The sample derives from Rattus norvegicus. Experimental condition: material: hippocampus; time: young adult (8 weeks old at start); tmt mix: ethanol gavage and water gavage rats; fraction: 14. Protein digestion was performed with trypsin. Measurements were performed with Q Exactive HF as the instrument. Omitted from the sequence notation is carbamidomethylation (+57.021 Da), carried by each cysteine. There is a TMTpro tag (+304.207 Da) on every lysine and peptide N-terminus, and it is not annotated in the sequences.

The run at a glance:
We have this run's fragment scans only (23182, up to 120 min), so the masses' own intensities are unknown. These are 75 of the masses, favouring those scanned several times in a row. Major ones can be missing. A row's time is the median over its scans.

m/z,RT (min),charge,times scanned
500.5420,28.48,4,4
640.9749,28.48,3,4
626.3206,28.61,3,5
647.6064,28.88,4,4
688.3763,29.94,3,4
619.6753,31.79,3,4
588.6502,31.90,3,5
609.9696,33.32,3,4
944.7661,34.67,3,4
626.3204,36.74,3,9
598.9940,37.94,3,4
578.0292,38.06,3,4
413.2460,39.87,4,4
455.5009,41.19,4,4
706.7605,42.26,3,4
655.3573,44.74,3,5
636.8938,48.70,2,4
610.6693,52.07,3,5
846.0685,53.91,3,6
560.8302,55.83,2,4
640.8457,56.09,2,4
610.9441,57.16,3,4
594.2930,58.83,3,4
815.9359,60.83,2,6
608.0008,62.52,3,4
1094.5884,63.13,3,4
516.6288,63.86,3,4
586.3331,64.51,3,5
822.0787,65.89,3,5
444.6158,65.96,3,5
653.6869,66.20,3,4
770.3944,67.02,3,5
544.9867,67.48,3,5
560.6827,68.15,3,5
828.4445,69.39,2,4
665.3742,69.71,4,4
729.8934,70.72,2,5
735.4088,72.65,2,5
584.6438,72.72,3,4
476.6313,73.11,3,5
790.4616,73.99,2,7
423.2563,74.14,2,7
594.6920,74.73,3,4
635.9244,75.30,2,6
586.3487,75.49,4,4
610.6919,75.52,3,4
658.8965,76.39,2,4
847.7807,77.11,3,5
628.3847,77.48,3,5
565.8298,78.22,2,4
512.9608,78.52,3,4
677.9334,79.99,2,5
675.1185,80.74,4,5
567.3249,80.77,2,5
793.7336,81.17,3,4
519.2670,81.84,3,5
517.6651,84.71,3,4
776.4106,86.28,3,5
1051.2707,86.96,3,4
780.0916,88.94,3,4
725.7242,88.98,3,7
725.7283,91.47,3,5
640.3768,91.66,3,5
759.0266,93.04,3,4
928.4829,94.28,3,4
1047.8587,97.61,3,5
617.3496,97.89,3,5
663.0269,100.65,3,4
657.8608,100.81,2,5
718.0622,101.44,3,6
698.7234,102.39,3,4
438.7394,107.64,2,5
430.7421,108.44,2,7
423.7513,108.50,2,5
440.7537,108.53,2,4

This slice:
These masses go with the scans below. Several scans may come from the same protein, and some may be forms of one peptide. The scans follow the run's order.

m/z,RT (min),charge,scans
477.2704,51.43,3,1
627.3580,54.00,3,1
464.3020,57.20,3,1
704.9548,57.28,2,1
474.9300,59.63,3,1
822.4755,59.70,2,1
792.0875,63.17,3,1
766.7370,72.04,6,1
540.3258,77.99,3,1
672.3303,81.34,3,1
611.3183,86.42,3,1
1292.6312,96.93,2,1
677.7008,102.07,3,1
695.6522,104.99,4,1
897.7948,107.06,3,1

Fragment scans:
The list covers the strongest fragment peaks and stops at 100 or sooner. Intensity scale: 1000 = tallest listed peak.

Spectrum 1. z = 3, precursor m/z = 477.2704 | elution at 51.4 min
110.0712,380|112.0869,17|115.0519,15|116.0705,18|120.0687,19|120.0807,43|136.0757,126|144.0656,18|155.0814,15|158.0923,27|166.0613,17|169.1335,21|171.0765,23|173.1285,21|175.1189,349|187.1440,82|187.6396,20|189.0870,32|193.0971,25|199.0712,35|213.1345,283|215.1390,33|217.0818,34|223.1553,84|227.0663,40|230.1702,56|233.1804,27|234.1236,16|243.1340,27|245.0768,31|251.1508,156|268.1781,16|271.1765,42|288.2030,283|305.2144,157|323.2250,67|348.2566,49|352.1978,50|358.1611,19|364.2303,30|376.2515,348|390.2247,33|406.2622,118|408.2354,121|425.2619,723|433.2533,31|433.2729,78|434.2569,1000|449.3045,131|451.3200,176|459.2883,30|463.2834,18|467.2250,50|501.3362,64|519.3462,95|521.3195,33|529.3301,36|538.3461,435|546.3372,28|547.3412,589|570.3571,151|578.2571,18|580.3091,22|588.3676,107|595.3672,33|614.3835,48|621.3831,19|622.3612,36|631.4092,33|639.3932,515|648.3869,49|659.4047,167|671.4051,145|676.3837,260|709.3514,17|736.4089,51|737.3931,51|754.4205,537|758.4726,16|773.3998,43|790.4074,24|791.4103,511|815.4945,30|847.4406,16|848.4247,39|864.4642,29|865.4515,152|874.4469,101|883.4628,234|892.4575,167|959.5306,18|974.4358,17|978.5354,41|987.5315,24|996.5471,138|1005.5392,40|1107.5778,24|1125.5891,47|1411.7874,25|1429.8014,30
Peptide candidates:
- ELEDTLHIR (confidence 99%)
Protein: RB1-inducible coiled-coil protein 1 (Rb1cc1, D3ZHK4)
Ion assignments: 110.0712 is imm(H), 112.0869 is imm(R-NH3), 158.0923 is y1-NH3, 175.1189 is y1, 187.1440 is internal TL-CO, 189.0870 is internal DT-CO, 199.0712 is internal DT-H2O, 213.1345 is y3(2+), 215.1390 is internal TL, 217.0818 is internal DT, 223.1553 is internal LH-CO, 227.0663 is internal ED-H2O, 243.1340 is internal LE, 245.0768 is internal ED, 251.1508 is internal LH, 271.1765 is y2-NH3, 288.2030 is y2, 305.2144 is intact tag, 352.1978 is internal TLH, 358.1611 is internal LED, 406.2622 is a1, 408.2354 is y3-NH3, 425.2619 is y3, 434.2569 is b1, 467.2250 is internal DTLH, 519.3462 is a2, 521.3195 is y4-NH3, 529.3301 is b2-H2O, 538.3461 is y4, 547.3412 is b2, 621.3831 is y5-H2O, 622.3612 is y5-NH3, 639.3932 is y5, 648.3869 is a3, 676.3837 is b3, 736.4089 is y6-H2O, 737.3931 is y6-NH3, 754.4205 is y6, 773.3998 is b4-H2O, 791.4103 is b4, 864.4642 is a5, 865.4515 is y7-H2O, 874.4469 is b5-H2O, 883.4628 is y7, 892.4575 is b5, 978.5354 is y8-H2O, 987.5315 is b6-H2O, 996.5471 is y8, 1005.5392 is b6, 1429.8014 is precursor

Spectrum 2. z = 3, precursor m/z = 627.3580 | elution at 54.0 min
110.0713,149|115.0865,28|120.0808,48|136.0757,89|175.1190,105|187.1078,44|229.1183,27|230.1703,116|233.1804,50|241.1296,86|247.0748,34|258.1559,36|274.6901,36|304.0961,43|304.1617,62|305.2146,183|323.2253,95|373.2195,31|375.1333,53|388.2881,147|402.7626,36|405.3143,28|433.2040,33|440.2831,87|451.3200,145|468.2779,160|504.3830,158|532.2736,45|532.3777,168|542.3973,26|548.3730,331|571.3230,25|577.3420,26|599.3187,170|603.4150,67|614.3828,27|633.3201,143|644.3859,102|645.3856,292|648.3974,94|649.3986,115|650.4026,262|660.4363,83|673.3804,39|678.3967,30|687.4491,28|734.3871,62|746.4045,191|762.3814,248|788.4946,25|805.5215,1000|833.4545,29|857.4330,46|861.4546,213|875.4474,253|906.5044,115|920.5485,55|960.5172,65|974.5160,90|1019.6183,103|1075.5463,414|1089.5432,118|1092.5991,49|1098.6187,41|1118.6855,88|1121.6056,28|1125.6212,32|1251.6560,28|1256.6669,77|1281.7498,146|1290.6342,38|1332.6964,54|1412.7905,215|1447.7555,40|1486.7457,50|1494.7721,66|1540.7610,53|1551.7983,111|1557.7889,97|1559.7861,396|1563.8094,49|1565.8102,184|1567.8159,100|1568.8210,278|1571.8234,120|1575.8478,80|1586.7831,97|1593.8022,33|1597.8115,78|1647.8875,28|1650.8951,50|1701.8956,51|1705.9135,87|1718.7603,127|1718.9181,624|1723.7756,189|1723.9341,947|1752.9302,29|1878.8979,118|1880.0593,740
Peptide candidates:
- YMYVVDTRPK (confidence 99%)
Protein: Phosphatidylinositol-3,5-bisphosphate 3-phosphatase MTMR6 (Mtmr6, A0A0G2JXT6)
Ion assignments: 136.0757 is imm(Y), 274.6901 is y2(2+), 305.2146 is intact tag, 440.2831 is a1, 451.3200 is y1, 468.2779 is b1, 548.3730 is y2, 571.3230 is a2, 599.3187 is b2, 687.4491 is y3-NH3, 734.3871 is a3, 762.3814 is b3, 788.4946 is y4-NH3, 805.5215 is y4, 833.4545 is a4, 861.4546 is b4, 920.5485 is y5, 960.5172 is b5, 1019.6183 is y6, 1075.5463 is b6, 1118.6855 is y7, 1281.7498 is y8, 1332.6964 is b8, 1412.7905 is y9, 1880.0593 is precursor

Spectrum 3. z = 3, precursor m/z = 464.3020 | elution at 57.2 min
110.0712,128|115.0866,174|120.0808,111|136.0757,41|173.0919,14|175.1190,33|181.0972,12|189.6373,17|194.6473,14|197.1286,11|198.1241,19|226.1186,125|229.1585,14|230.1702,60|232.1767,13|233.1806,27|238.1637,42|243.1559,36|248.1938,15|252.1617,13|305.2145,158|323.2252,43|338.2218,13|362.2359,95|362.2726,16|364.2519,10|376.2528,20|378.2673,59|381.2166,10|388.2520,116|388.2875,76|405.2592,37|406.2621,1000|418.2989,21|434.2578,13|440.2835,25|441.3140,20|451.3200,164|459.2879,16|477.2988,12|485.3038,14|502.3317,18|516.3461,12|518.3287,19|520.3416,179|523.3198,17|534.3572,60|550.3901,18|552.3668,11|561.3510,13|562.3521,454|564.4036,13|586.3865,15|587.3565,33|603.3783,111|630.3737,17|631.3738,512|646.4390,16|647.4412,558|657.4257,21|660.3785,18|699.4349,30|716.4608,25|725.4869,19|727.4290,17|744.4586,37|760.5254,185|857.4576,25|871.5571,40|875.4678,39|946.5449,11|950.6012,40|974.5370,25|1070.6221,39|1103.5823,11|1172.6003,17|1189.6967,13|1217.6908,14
Peptide candidates:
- TPQILT[-18.0106]K (confidence 90%)
Protein: Damage-control phosphatase ARMT1 (Armt1, Q6AYT5)
Ion assignments: 197.1286 is internal LT[-18.0106], 198.1241 is internal PQ-CO, 226.1186 is internal PQ, 305.2145 is intact tag, 378.2673 is a1, 406.2621 is b1, 451.3200 is y1, 485.3038 is b2-H2O, 516.3461 is y2-H2O, 534.3572 is y2, 603.3783 is a3, 631.3738 is b3, 647.4412 is y3, 716.4608 is a4, 727.4290 is b4-NH3, 744.4586 is b4, 760.5254 is y4, 871.5571 is y5-NH3

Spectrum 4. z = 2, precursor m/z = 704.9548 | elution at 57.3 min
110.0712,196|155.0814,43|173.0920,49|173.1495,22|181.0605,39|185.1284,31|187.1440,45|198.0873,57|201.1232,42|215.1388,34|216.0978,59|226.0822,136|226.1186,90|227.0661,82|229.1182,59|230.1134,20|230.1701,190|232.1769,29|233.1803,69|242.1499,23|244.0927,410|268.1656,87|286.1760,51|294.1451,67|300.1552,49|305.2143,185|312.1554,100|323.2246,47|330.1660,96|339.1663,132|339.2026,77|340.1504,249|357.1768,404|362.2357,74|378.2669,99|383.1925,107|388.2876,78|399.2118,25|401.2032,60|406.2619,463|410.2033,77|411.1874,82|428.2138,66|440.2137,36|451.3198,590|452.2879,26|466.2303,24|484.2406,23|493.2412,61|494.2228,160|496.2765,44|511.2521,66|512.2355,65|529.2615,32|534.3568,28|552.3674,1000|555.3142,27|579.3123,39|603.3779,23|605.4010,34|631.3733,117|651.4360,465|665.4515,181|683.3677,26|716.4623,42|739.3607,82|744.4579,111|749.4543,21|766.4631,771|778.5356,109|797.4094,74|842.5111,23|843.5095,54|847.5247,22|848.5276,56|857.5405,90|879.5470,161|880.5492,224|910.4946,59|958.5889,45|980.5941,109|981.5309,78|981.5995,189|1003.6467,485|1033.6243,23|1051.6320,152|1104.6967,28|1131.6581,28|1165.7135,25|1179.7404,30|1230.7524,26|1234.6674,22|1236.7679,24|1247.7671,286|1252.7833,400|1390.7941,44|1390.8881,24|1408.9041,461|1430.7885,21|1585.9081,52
Relative to scan 3, this peptide measures about 18.01 Da heavier. Shared peaks include that scan's b1, b3, b4 and y1. Moved by the same mass: scan 3's y2 to 552.3674, y3 to 665.4515, y4 to 778.5356.
Peptide candidates:
- TPQILTK (confidence 99%)
Protein: Damage-control phosphatase ARMT1 (Armt1, Q6AYT5)
Ion assignments: 305.2143 is intact tag, 339.2026 is internal PQI, 378.2669 is a1, 406.2619 is b1, 451.3198 is y1, 452.2879 is internal PQIL, 534.3568 is y2-H2O, 552.3674 is y2, 603.3779 is a3, 631.3733 is b3, 665.4515 is y3, 716.4623 is a4, 744.4579 is b4, 778.5356 is y4, 857.5405 is b5, 958.5889 is b6, 1003.6467 is y6, 1408.9041 is precursor

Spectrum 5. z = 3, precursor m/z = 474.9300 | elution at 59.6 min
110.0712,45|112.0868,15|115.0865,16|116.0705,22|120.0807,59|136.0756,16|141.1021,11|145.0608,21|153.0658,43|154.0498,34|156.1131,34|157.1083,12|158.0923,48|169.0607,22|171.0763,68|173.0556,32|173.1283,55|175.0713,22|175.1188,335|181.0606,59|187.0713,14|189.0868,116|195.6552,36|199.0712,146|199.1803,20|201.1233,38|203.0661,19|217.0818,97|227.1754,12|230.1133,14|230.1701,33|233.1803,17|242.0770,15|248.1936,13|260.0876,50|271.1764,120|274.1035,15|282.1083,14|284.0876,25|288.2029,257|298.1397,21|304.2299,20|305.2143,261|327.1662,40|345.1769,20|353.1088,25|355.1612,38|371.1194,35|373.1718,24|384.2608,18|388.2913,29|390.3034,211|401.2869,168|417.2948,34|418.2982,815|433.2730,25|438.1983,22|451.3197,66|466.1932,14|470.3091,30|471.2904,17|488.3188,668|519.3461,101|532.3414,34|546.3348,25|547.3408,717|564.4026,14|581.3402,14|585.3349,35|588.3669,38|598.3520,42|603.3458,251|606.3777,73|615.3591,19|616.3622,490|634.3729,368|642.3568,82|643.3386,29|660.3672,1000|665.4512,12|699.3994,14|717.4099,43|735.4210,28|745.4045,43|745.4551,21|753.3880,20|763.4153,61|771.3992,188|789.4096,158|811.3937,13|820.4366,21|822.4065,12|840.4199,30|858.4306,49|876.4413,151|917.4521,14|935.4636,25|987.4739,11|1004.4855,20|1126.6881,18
Peptide candidates:
- LESEGDSLLR (confidence 99%)
Protein: Protein transport protein Sec31A (Sec31a, Q9Z2Q1)
Ion assignments: 112.0868 is imm(R-NH3), 145.0608 is internal GD-CO, 157.1083 is y1-H2O, 158.0923 is y1-NH3, 169.0607 is internal EG-H2O, 173.0556 is internal GD, 173.1283 is internal SL-CO, 175.0713 is internal DS-CO, 175.1188 is y1, 187.0713 is internal EG, 189.0868 is internal ES-CO, 199.0712 is internal ES-H2O, 199.1803 is internal LL-CO, 201.1233 is internal SL, 203.0661 is internal DS, 217.0818 is internal ES, 227.1754 is internal LL, 242.0770 is internal GDS-H2O, 260.0876 is internal GDS, 271.1764 is y2-NH3, 274.1035 is internal SEG, 288.2029 is y2, 305.2143 is intact tag, 373.1718 is internal GDSL, 384.2608 is y3-NH3, 390.3034 is a1, 401.2869 is y3, 418.2982 is b1, 470.3091 is y4-H2O, 471.2904 is y4-NH3, 488.3188 is y4, 519.3461 is a2, 547.3408 is b2, 585.3349 is y5-H2O, 603.3458 is y5, 606.3777 is a3, 616.3622 is b3-H2O, 634.3729 is b3, 642.3568 is y6-H2O, 643.3386 is y6-NH3, 660.3672 is y6, 735.4210 is a4, 745.4045 is b4-H2O, 763.4153 is b4, 771.3992 is y7-H2O, 789.4096 is y7, 820.4366 is b5, 858.4306 is y8-H2O, 876.4413 is y8, 917.4521 is b6-H2O, 935.4636 is b6, 987.4739 is y9-H2O, 1004.4855 is b7-H2O

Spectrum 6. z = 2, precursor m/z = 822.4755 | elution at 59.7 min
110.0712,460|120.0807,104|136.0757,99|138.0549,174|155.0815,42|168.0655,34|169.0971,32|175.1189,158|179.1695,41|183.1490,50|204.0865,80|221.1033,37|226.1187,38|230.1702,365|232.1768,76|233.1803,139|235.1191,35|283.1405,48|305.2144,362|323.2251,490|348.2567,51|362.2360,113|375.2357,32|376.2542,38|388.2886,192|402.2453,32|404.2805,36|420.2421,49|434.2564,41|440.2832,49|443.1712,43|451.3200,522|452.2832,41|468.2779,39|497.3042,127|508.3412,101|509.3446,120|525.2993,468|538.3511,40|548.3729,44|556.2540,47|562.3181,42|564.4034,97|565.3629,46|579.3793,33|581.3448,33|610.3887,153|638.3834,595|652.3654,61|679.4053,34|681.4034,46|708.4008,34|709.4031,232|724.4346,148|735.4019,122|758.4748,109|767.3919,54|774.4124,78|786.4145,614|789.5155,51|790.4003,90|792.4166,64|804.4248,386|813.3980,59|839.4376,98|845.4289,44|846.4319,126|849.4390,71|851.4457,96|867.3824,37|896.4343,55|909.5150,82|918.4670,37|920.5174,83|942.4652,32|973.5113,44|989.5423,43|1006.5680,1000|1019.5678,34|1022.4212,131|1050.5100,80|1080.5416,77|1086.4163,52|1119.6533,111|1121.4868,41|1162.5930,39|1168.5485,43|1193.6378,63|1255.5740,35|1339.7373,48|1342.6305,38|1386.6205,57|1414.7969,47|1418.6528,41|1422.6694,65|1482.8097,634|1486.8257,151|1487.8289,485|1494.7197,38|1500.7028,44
Peptide candidates:
- GYLPGQCLK (confidence 99%)
Protein: Semaphorin-4D (Sema4d, A0A8I6G5Q1)
Ion assignments: 136.0757 is imm(Y), 283.1405 is internal PGQ, 305.2144 is intact tag, 362.2360 is b1, 443.1712 is internal PGQC, 451.3200 is y1, 497.3042 is a2, 525.2993 is b2, 556.2540 is internal PGQCL, 564.4034 is y2, 610.3887 is a3, 638.3834 is b3, 724.4346 is y3, 909.5150 is y5, 920.5174 is b6, 989.5423 is y6-NH3, 1006.5680 is y6, 1080.5416 is b7, 1119.6533 is y7, 1193.6378 is b8

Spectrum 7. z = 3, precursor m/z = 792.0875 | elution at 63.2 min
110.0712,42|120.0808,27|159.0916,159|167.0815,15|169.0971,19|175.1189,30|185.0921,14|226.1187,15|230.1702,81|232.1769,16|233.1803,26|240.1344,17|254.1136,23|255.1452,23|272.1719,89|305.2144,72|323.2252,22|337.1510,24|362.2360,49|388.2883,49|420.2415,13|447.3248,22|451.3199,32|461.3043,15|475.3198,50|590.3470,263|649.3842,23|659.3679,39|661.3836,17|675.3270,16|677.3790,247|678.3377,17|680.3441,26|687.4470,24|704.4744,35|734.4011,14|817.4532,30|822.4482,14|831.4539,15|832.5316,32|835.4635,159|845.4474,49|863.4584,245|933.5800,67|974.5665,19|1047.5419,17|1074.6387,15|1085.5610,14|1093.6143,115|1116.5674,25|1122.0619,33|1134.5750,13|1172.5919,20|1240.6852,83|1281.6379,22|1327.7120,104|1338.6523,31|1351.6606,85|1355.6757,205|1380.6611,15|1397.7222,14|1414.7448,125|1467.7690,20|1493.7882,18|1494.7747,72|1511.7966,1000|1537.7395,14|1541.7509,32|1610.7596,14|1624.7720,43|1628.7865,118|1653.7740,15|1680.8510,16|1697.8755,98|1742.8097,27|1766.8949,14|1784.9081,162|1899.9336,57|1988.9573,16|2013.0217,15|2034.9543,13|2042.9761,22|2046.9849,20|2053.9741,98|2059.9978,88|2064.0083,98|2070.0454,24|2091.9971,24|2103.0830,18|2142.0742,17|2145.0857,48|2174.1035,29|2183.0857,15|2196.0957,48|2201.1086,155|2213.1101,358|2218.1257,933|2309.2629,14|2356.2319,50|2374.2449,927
Peptide candidates:
- GLDSWPSSFCTQKPR (confidence 99%)
Protein: RB1-inducible coiled-coil protein 1 (Rb1cc1, D3ZHK4)
Ion assignments: 120.0808 is imm(F), 159.0916 is imm(W), 167.0815 is internal PS-H2O, 175.1189 is y1, 185.0921 is internal PS, 255.1452 is y2-NH3, 272.1719 is y2, 305.2144 is intact tag, 362.2360 is b1, 447.3248 is a2, 475.3198 is b2, 590.3470 is b3, 649.3842 is a4, 659.3679 is b4-H2O, 677.3790 is b4, 687.4470 is y3-NH3, 704.4744 is y3, 822.4482 is internal CTQK, 832.5316 is y4, 835.4635 is a5, 845.4474 is b5-H2O, 863.4584 is b5, 933.5800 is y5, 1047.5419 is b7, 1093.6143 is y6, 1116.5674 is b8-H2O, 1134.5750 is b8, 1240.6852 is y7, 1281.6379 is b9, 1327.7120 is y8, 1397.7222 is y9-NH3, 1414.7448 is y9, 1493.7882 is y10-H2O, 1494.7747 is y10-NH3, 1511.7966 is y10, 1680.8510 is y11-NH3, 1697.8755 is y11, 1766.8949 is y12-H2O, 1784.9081 is y12, 1899.9336 is y13, 2013.0217 is y14, 2103.0830 is b13, 2374.2449 is precursor

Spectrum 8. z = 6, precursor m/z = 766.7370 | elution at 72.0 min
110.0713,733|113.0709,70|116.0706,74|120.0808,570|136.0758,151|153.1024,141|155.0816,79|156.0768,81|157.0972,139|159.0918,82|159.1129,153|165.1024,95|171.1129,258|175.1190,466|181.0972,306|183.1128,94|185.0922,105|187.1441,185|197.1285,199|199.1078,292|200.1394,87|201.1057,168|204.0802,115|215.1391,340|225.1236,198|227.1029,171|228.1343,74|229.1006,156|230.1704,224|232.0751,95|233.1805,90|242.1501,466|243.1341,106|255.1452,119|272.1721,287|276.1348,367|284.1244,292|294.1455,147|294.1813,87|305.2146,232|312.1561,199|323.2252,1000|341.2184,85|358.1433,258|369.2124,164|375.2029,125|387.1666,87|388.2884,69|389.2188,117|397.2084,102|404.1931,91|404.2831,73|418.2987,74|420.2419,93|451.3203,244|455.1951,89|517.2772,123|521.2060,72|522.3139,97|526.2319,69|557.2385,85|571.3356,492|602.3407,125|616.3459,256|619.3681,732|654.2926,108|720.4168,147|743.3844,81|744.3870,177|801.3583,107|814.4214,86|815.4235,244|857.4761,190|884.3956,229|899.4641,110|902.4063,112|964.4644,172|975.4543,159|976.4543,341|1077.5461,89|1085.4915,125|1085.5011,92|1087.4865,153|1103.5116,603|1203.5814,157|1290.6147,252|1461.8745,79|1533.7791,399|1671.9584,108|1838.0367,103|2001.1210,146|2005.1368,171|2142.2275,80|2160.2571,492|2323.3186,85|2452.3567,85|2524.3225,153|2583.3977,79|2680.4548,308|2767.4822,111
Peptide candidates: unknown

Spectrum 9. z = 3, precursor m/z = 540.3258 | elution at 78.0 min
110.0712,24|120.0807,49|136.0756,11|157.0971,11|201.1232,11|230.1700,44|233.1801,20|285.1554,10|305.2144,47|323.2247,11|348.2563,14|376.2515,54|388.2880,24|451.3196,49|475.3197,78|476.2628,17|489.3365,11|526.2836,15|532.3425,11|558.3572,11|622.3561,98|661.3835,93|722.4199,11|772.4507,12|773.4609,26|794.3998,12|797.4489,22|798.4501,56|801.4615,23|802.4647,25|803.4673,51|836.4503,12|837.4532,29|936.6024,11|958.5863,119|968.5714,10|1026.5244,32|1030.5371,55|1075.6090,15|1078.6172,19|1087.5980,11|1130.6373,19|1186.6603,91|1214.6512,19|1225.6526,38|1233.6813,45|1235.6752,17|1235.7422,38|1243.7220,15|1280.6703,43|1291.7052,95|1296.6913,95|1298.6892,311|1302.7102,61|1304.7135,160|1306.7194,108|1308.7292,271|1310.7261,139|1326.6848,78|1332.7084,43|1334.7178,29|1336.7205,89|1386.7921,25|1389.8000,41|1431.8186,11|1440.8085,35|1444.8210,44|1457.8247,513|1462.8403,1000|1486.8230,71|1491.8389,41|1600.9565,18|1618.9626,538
Peptide candidates: none found

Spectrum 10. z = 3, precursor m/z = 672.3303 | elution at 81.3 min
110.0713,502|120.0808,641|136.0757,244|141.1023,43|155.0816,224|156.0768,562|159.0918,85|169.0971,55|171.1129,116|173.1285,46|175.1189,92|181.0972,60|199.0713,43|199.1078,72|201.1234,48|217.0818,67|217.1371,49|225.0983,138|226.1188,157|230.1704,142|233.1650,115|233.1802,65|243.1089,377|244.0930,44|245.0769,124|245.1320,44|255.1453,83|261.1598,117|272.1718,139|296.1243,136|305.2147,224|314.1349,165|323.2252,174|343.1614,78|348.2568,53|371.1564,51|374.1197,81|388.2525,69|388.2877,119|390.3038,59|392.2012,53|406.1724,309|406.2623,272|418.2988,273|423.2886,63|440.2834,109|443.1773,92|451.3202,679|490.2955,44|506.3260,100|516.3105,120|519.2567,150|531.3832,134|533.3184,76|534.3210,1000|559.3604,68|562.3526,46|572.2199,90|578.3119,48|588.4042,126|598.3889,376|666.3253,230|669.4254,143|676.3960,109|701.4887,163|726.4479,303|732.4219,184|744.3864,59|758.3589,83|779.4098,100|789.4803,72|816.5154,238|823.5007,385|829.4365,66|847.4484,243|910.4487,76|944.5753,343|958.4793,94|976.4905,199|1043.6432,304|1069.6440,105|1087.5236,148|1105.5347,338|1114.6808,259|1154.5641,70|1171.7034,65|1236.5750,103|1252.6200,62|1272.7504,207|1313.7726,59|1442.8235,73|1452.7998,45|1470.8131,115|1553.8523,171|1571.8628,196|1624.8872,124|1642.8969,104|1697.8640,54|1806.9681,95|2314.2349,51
Peptide candidates:
- TQPTDEEMLFIYSH (confidence 99%)
Protein: Acyl-CoA-binding protein (Dbi, P11030)
Ion assignments: 110.0713 is imm(H), 120.0808 is imm(F), 136.0757 is imm(Y), 156.0768 is y1, 225.0983 is y2-H2O, 243.1089 is y2, 296.1243 is internal PTD-H2O, 305.2147 is intact tag, 314.1349 is internal PTD, 374.1197 is internal DEE, 392.2012 is internal MLF, 406.1724 is y3, 406.2623 is b1, 443.1773 is internal PTDE, 506.3260 is a2, 516.3105 is b2-H2O, 519.2567 is y4, 534.3210 is b2, 572.2199 is internal PTDEE, 666.3253 is y5, 732.4219 is b4, 779.4098 is y6, 829.4365 is b5-H2O, 847.4484 is b5, 910.4487 is y7, 958.4793 is b6-H2O, 976.4905 is b6, 1087.5236 is b7-H2O, 1105.5347 is b7, 1236.5750 is b8

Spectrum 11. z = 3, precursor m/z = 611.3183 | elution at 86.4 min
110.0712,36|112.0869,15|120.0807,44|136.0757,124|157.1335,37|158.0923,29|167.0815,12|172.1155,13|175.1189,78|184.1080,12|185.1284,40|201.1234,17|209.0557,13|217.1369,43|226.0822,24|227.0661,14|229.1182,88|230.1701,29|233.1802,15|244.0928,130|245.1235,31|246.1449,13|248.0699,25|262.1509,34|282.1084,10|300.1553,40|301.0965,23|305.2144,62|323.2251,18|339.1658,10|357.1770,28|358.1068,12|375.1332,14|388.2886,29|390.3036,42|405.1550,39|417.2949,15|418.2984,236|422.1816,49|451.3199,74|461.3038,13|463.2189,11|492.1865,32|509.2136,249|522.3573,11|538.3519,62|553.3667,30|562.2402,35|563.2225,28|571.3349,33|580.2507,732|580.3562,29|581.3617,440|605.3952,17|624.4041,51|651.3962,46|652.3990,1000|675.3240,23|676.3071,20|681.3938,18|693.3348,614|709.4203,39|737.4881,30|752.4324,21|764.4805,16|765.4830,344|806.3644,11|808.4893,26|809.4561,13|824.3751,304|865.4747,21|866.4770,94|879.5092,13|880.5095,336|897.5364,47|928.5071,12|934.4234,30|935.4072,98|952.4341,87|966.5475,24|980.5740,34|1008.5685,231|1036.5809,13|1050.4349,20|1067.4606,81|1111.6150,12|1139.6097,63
Peptide candidates:
- LYALDQMIASCSR (confidence 99%)
Protein: RB1-inducible coiled-coil protein 1 (Rb1cc1, D3ZHK4)
Ion assignments: 112.0869 is imm(R-NH3), 136.0757 is imm(Y), 157.1335 is internal AL-CO, 158.0923 is y1-NH3, 175.1189 is y1, 185.1284 is internal AL, 201.1234 is internal LD-CO, 229.1182 is internal LD, 244.0928 is internal DQ, 245.1235 is y2-NH3, 248.0699 is internal SC, 262.1509 is y2, 300.1553 is internal ALD, 305.2144 is intact tag, 357.1770 is internal LDQ, 375.1332 is internal DQM, 390.3036 is a1, 405.1550 is y3-NH3, 418.2984 is b1, 422.1816 is y3, 463.2189 is internal YALD, 492.1865 is y4-NH3, 509.2136 is y4, 553.3667 is a2, 562.2402 is y5-H2O, 563.2225 is y5-NH3, 580.2507 is y5, 581.3617 is b2, 624.4041 is a3, 652.3990 is b3, 675.3240 is y6-H2O, 676.3071 is y6-NH3, 693.3348 is y6, 737.4881 is a4, 765.4830 is b4, 806.3644 is y7-H2O, 824.3751 is y7, 880.5095 is b5, 934.4234 is y8-H2O, 935.4072 is y8-NH3, 952.4341 is y8, 980.5740 is a6, 1008.5685 is b6, 1050.4349 is y9-NH3, 1067.4606 is y9, 1111.6150 is a7, 1139.6097 is b7

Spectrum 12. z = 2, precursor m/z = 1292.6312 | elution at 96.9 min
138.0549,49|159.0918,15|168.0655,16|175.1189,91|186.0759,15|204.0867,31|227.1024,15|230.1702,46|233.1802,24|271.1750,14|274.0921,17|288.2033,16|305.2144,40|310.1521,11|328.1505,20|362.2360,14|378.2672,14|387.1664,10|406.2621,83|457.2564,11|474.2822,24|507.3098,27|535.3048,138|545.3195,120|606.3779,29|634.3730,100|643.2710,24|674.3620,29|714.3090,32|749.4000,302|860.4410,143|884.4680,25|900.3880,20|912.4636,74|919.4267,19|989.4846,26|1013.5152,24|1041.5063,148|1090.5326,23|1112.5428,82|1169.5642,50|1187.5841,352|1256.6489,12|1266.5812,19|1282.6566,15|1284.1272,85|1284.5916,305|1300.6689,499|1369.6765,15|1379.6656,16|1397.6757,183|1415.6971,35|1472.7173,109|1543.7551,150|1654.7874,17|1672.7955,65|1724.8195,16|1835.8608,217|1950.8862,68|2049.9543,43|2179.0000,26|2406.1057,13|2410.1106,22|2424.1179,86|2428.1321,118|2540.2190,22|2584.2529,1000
Peptide candidates:
- TEVDYEAGDIPTEWEAWIR (confidence 99%)
Protein: RGD1560158 (Predicted), isoform CRA_b (Ndufaf2, A6I5J8)
Ion assignments: 159.0918 is imm(W), 175.1189 is y1, 271.1750 is y2-NH3, 288.2033 is y2, 305.2144 is intact tag, 328.1505 is internal PTE, 378.2672 is a1, 387.1664 is internal WEA, 406.2621 is b1, 457.2564 is y3-NH3, 474.2822 is y3, 507.3098 is a2, 535.3048 is b2, 545.3195 is y4, 606.3779 is a3, 634.3730 is b3, 643.2710 is internal PTEWE, 674.3620 is y5, 714.3090 is internal PTEWEA, 749.4000 is b4, 860.4410 is y6, 884.4680 is a5, 912.4636 is b5, 989.4846 is y7, 1013.5152 is a6, 1041.5063 is b6, 1090.5326 is y8, 1112.5428 is b7, 1169.5642 is b8, 1187.5841 is y9, 1266.5812 is b9-H2O, 1282.6566 is y10-H2O, 1284.1272 is precursor-NH3(2+), 1284.5916 is b9, 1300.6689 is y10, 1369.6765 is a10, 1379.6656 is b10-H2O, 1397.6757 is b10, 1415.6971 is y11, 1472.7173 is y12, 1543.7551 is y13, 1654.7874 is y14-H2O, 1672.7955 is y14, 1724.8195 is b13, 1835.8608 is y15, 1950.8862 is y16, 2049.9543 is y17, 2179.0000 is y18, 2584.2529 is precursor

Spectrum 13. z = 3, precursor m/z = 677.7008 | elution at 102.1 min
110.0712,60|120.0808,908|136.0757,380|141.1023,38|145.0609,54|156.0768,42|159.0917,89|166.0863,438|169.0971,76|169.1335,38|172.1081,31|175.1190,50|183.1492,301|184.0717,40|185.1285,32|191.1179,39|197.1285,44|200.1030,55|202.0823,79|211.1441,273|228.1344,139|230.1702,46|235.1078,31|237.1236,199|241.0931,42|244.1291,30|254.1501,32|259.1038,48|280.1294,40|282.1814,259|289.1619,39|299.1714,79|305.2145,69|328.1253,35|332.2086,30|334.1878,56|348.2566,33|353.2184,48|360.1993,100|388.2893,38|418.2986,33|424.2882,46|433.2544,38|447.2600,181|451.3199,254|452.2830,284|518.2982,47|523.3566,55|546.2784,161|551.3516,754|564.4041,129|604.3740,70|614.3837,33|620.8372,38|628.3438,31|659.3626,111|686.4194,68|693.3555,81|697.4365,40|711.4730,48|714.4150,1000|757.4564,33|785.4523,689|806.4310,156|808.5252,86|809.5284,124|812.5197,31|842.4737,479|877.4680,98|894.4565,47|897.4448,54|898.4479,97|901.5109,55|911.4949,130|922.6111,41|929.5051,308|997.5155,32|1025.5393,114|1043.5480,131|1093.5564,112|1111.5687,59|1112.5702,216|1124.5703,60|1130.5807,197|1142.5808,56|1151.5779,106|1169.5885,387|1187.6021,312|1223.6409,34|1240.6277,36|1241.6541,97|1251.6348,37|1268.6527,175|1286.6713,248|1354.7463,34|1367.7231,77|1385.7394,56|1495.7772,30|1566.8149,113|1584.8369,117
Peptide candidates:
- FVYAGSNSGVVQAPLAF (confidence 99%)
Protein: Semaphorin-4D (Sema4d, A0A8I6G5Q1)
Ion assignments: 120.0808 is imm(F), 136.0757 is imm(Y), 141.1023 is internal AP-CO, 145.0609 is internal GS, 166.0863 is y1, 169.0971 is internal AP, 172.1081 is internal QA-CO, 183.1492 is internal PL-CO, 184.0717 is internal SN-H2O, 185.1285 is internal LA, 200.1030 is internal QA, 202.0823 is internal SN, 211.1441 is internal PL, 228.1344 is internal VQ, 235.1078 is internal YA, 237.1236 is y2, 241.0931 is internal GSN-H2O, 244.1291 is internal SGV, 259.1038 is internal GSN, 282.1814 is internal APL, 299.1714 is internal VQA, 305.2145 is intact tag, 353.2184 is internal APLA, 424.2882 is a1, 447.2600 is y4, 452.2830 is b1, 518.2982 is y5, 523.3566 is a2, 551.3516 is b2, 686.4194 is a3, 714.4150 is b3, 757.4564 is a4, 785.4523 is b4, 842.4737 is b5, 901.5109 is y9, 911.4949 is b6-H2O, 929.5051 is b6, 1025.5393 is b7-H2O, 1043.5480 is b7, 1112.5702 is b8-H2O, 1130.5807 is b8, 1169.5885 is b9-H2O, 1187.6021 is b9, 1268.6527 is b10-H2O, 1286.6713 is b10, 1367.7231 is b11-H2O, 1385.7394 is b11, 1495.7772 is b12-H2O, 1566.8149 is b13-H2O, 1584.8369 is b13

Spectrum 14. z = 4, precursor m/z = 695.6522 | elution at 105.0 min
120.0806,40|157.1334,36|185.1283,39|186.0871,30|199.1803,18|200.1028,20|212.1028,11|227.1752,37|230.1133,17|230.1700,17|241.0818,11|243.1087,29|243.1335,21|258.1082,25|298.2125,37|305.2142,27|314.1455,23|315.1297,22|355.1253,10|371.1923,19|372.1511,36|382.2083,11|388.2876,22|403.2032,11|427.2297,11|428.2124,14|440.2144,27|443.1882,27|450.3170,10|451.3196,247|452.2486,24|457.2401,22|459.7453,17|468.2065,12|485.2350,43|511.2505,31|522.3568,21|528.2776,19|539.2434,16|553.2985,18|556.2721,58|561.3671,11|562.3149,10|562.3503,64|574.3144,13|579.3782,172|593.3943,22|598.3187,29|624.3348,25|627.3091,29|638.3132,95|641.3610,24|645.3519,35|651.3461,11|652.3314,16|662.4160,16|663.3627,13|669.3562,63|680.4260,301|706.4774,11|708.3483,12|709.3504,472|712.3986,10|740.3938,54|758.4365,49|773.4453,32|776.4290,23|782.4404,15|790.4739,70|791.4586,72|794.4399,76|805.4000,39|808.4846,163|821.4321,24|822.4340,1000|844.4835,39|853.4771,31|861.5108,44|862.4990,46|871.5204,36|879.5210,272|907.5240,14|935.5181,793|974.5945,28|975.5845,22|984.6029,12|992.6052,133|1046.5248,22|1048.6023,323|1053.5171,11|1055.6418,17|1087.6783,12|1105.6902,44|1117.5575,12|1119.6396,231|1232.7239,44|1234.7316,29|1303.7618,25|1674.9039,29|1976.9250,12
Peptide candidates:
- M[+15.9949]ADAIILAIAGGQELLAQTQK (confidence 99%)
Protein: Protein transport protein Sec31A (Sec31a, Q9Z2Q1)
Ion assignments: 157.1334 is internal AI-CO, 185.1283 is internal AI, 186.0871 is internal GQ, 199.1803 is internal II-CO, 200.1028 is internal AQ, 212.1028 is internal QT-H2O, 227.1752 is internal II, 230.1133 is internal QT, 243.1087 is internal GGQ, 243.1335 is internal EL, 258.1082 is internal QE, 298.2125 is internal AII, 305.2142 is intact tag, 314.1455 is internal AGGQ, 315.1297 is internal GQE, 371.1923 is internal QEL, 372.1511 is internal GGQE, 428.2124 is internal GQEL, 451.3196 is y1, 452.2486 is b1, 561.3671 is y2-H2O, 562.3503 is y2-NH3, 574.3144 is b3-CH4SO, 579.3782 is y2, 638.3132 is b3, 645.3519 is b4-CH4SO, 662.4160 is y3-H2O, 680.4260 is y3, 709.3504 is b4, 758.4365 is b5-CH4SO, 790.4739 is y4-H2O, 791.4586 is y4-NH3, 794.4399 is a5, 808.4846 is y4, 822.4340 is b5, 861.5108 is y5-H2O, 862.4990 is y5-NH3, 871.5204 is b6-CH4SO, 879.5210 is y5, 907.5240 is a6, 935.5181 is b6, 974.5945 is y6-H2O, 975.5845 is y6-NH3, 984.6029 is b7-CH4SO, 992.6052 is y6, 1048.6023 is b7, 1055.6418 is b8-CH4SO, 1087.6783 is y7-H2O, 1105.6902 is y7, 1119.6396 is b8, 1232.7239 is b9, 1234.7316 is y8, 1303.7618 is b10, 1674.9039 is b14

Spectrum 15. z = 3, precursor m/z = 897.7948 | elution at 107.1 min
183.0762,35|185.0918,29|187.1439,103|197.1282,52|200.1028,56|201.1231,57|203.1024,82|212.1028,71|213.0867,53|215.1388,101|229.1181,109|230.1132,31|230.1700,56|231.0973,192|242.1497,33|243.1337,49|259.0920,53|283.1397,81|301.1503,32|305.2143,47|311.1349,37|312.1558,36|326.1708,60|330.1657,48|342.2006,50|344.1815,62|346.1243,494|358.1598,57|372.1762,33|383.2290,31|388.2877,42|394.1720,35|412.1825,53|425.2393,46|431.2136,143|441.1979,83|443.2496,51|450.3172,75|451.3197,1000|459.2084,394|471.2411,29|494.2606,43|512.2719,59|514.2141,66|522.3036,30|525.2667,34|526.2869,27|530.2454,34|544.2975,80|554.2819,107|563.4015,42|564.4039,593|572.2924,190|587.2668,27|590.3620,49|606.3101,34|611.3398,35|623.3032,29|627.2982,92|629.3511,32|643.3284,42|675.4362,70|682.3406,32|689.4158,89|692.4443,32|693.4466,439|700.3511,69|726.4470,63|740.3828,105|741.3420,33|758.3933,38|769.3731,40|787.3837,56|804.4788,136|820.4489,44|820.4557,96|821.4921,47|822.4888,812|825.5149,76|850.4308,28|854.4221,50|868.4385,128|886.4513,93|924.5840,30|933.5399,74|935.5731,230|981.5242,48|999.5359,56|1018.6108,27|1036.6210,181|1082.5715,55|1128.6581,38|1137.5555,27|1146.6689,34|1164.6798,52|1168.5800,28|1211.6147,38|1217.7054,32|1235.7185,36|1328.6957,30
Peptide candidates:
- STPVMIITEFMENGSLDSFLR (confidence 65%)
Protein: receptor protein-tyrosine kinase (Ephb2, F1MAJ0), if the peptide is right
Ion assignments: 305.2143 is intact tag, 522.3036 is y4, 689.4158 is b4, 820.4557 is b5, 933.5399 is b6, 1137.5555 is y10

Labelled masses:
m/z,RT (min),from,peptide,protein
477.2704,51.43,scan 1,ELEDTLHIR,Rb1cc1
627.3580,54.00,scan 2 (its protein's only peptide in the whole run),YMYVVDTRPK,Mtmr6 (rests on one peptide)
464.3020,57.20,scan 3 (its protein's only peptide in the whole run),TPQILT[-18.0106]K,Armt1 (rests on one peptide)
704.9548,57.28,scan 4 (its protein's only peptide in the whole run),TPQILTK,Armt1 (rests on one peptide)
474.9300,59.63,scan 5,LESEGDSLLR,Sec31a
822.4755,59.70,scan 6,GYLPGQCLK,Sema4d
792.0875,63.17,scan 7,GLDSWPSSFCTQKPR,Rb1cc1
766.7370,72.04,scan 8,unlabelled,-
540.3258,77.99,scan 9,unlabelled,-
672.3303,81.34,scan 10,TQPTDEEMLFIYSH,Dbi
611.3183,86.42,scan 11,LYALDQMIASCSR,Rb1cc1
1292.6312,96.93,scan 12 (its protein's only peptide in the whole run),TEVDYEAGDIPTEWEAWIR,Ndufaf2 (rests on one peptide)
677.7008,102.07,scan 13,FVYAGSNSGVVQAPLAF,Sema4d
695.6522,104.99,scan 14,M[+15.9949]ADAIILAIAGGQELLAQTQK,Sec31a
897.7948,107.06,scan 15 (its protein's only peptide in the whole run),STPVMIITEFMENGSLDSFLR (uncertain),"Ephb2, if the peptide is right (rests on one peptide)"

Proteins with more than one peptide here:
- Scans 1, 7 and 11: 3 peptides of RB1-inducible coiled-coil protein 1 (Rb1cc1, D3ZHK4). These scans cover residues 368-380, 553-567 and 986-994 of its 1588 residues.
- Scans 5 and 14: 2 peptides of Protein transport protein Sec31A (Sec31a, Q9Z2Q1). These scans cover residues 595-615 and 676-685 of its 1249 residues.
- Scans 6 and 13: 2 peptides of Semaphorin-4D (Sema4d, A0A8I6G5Q1). These scans cover residues 486-502 and 758-766 of its 862 residues.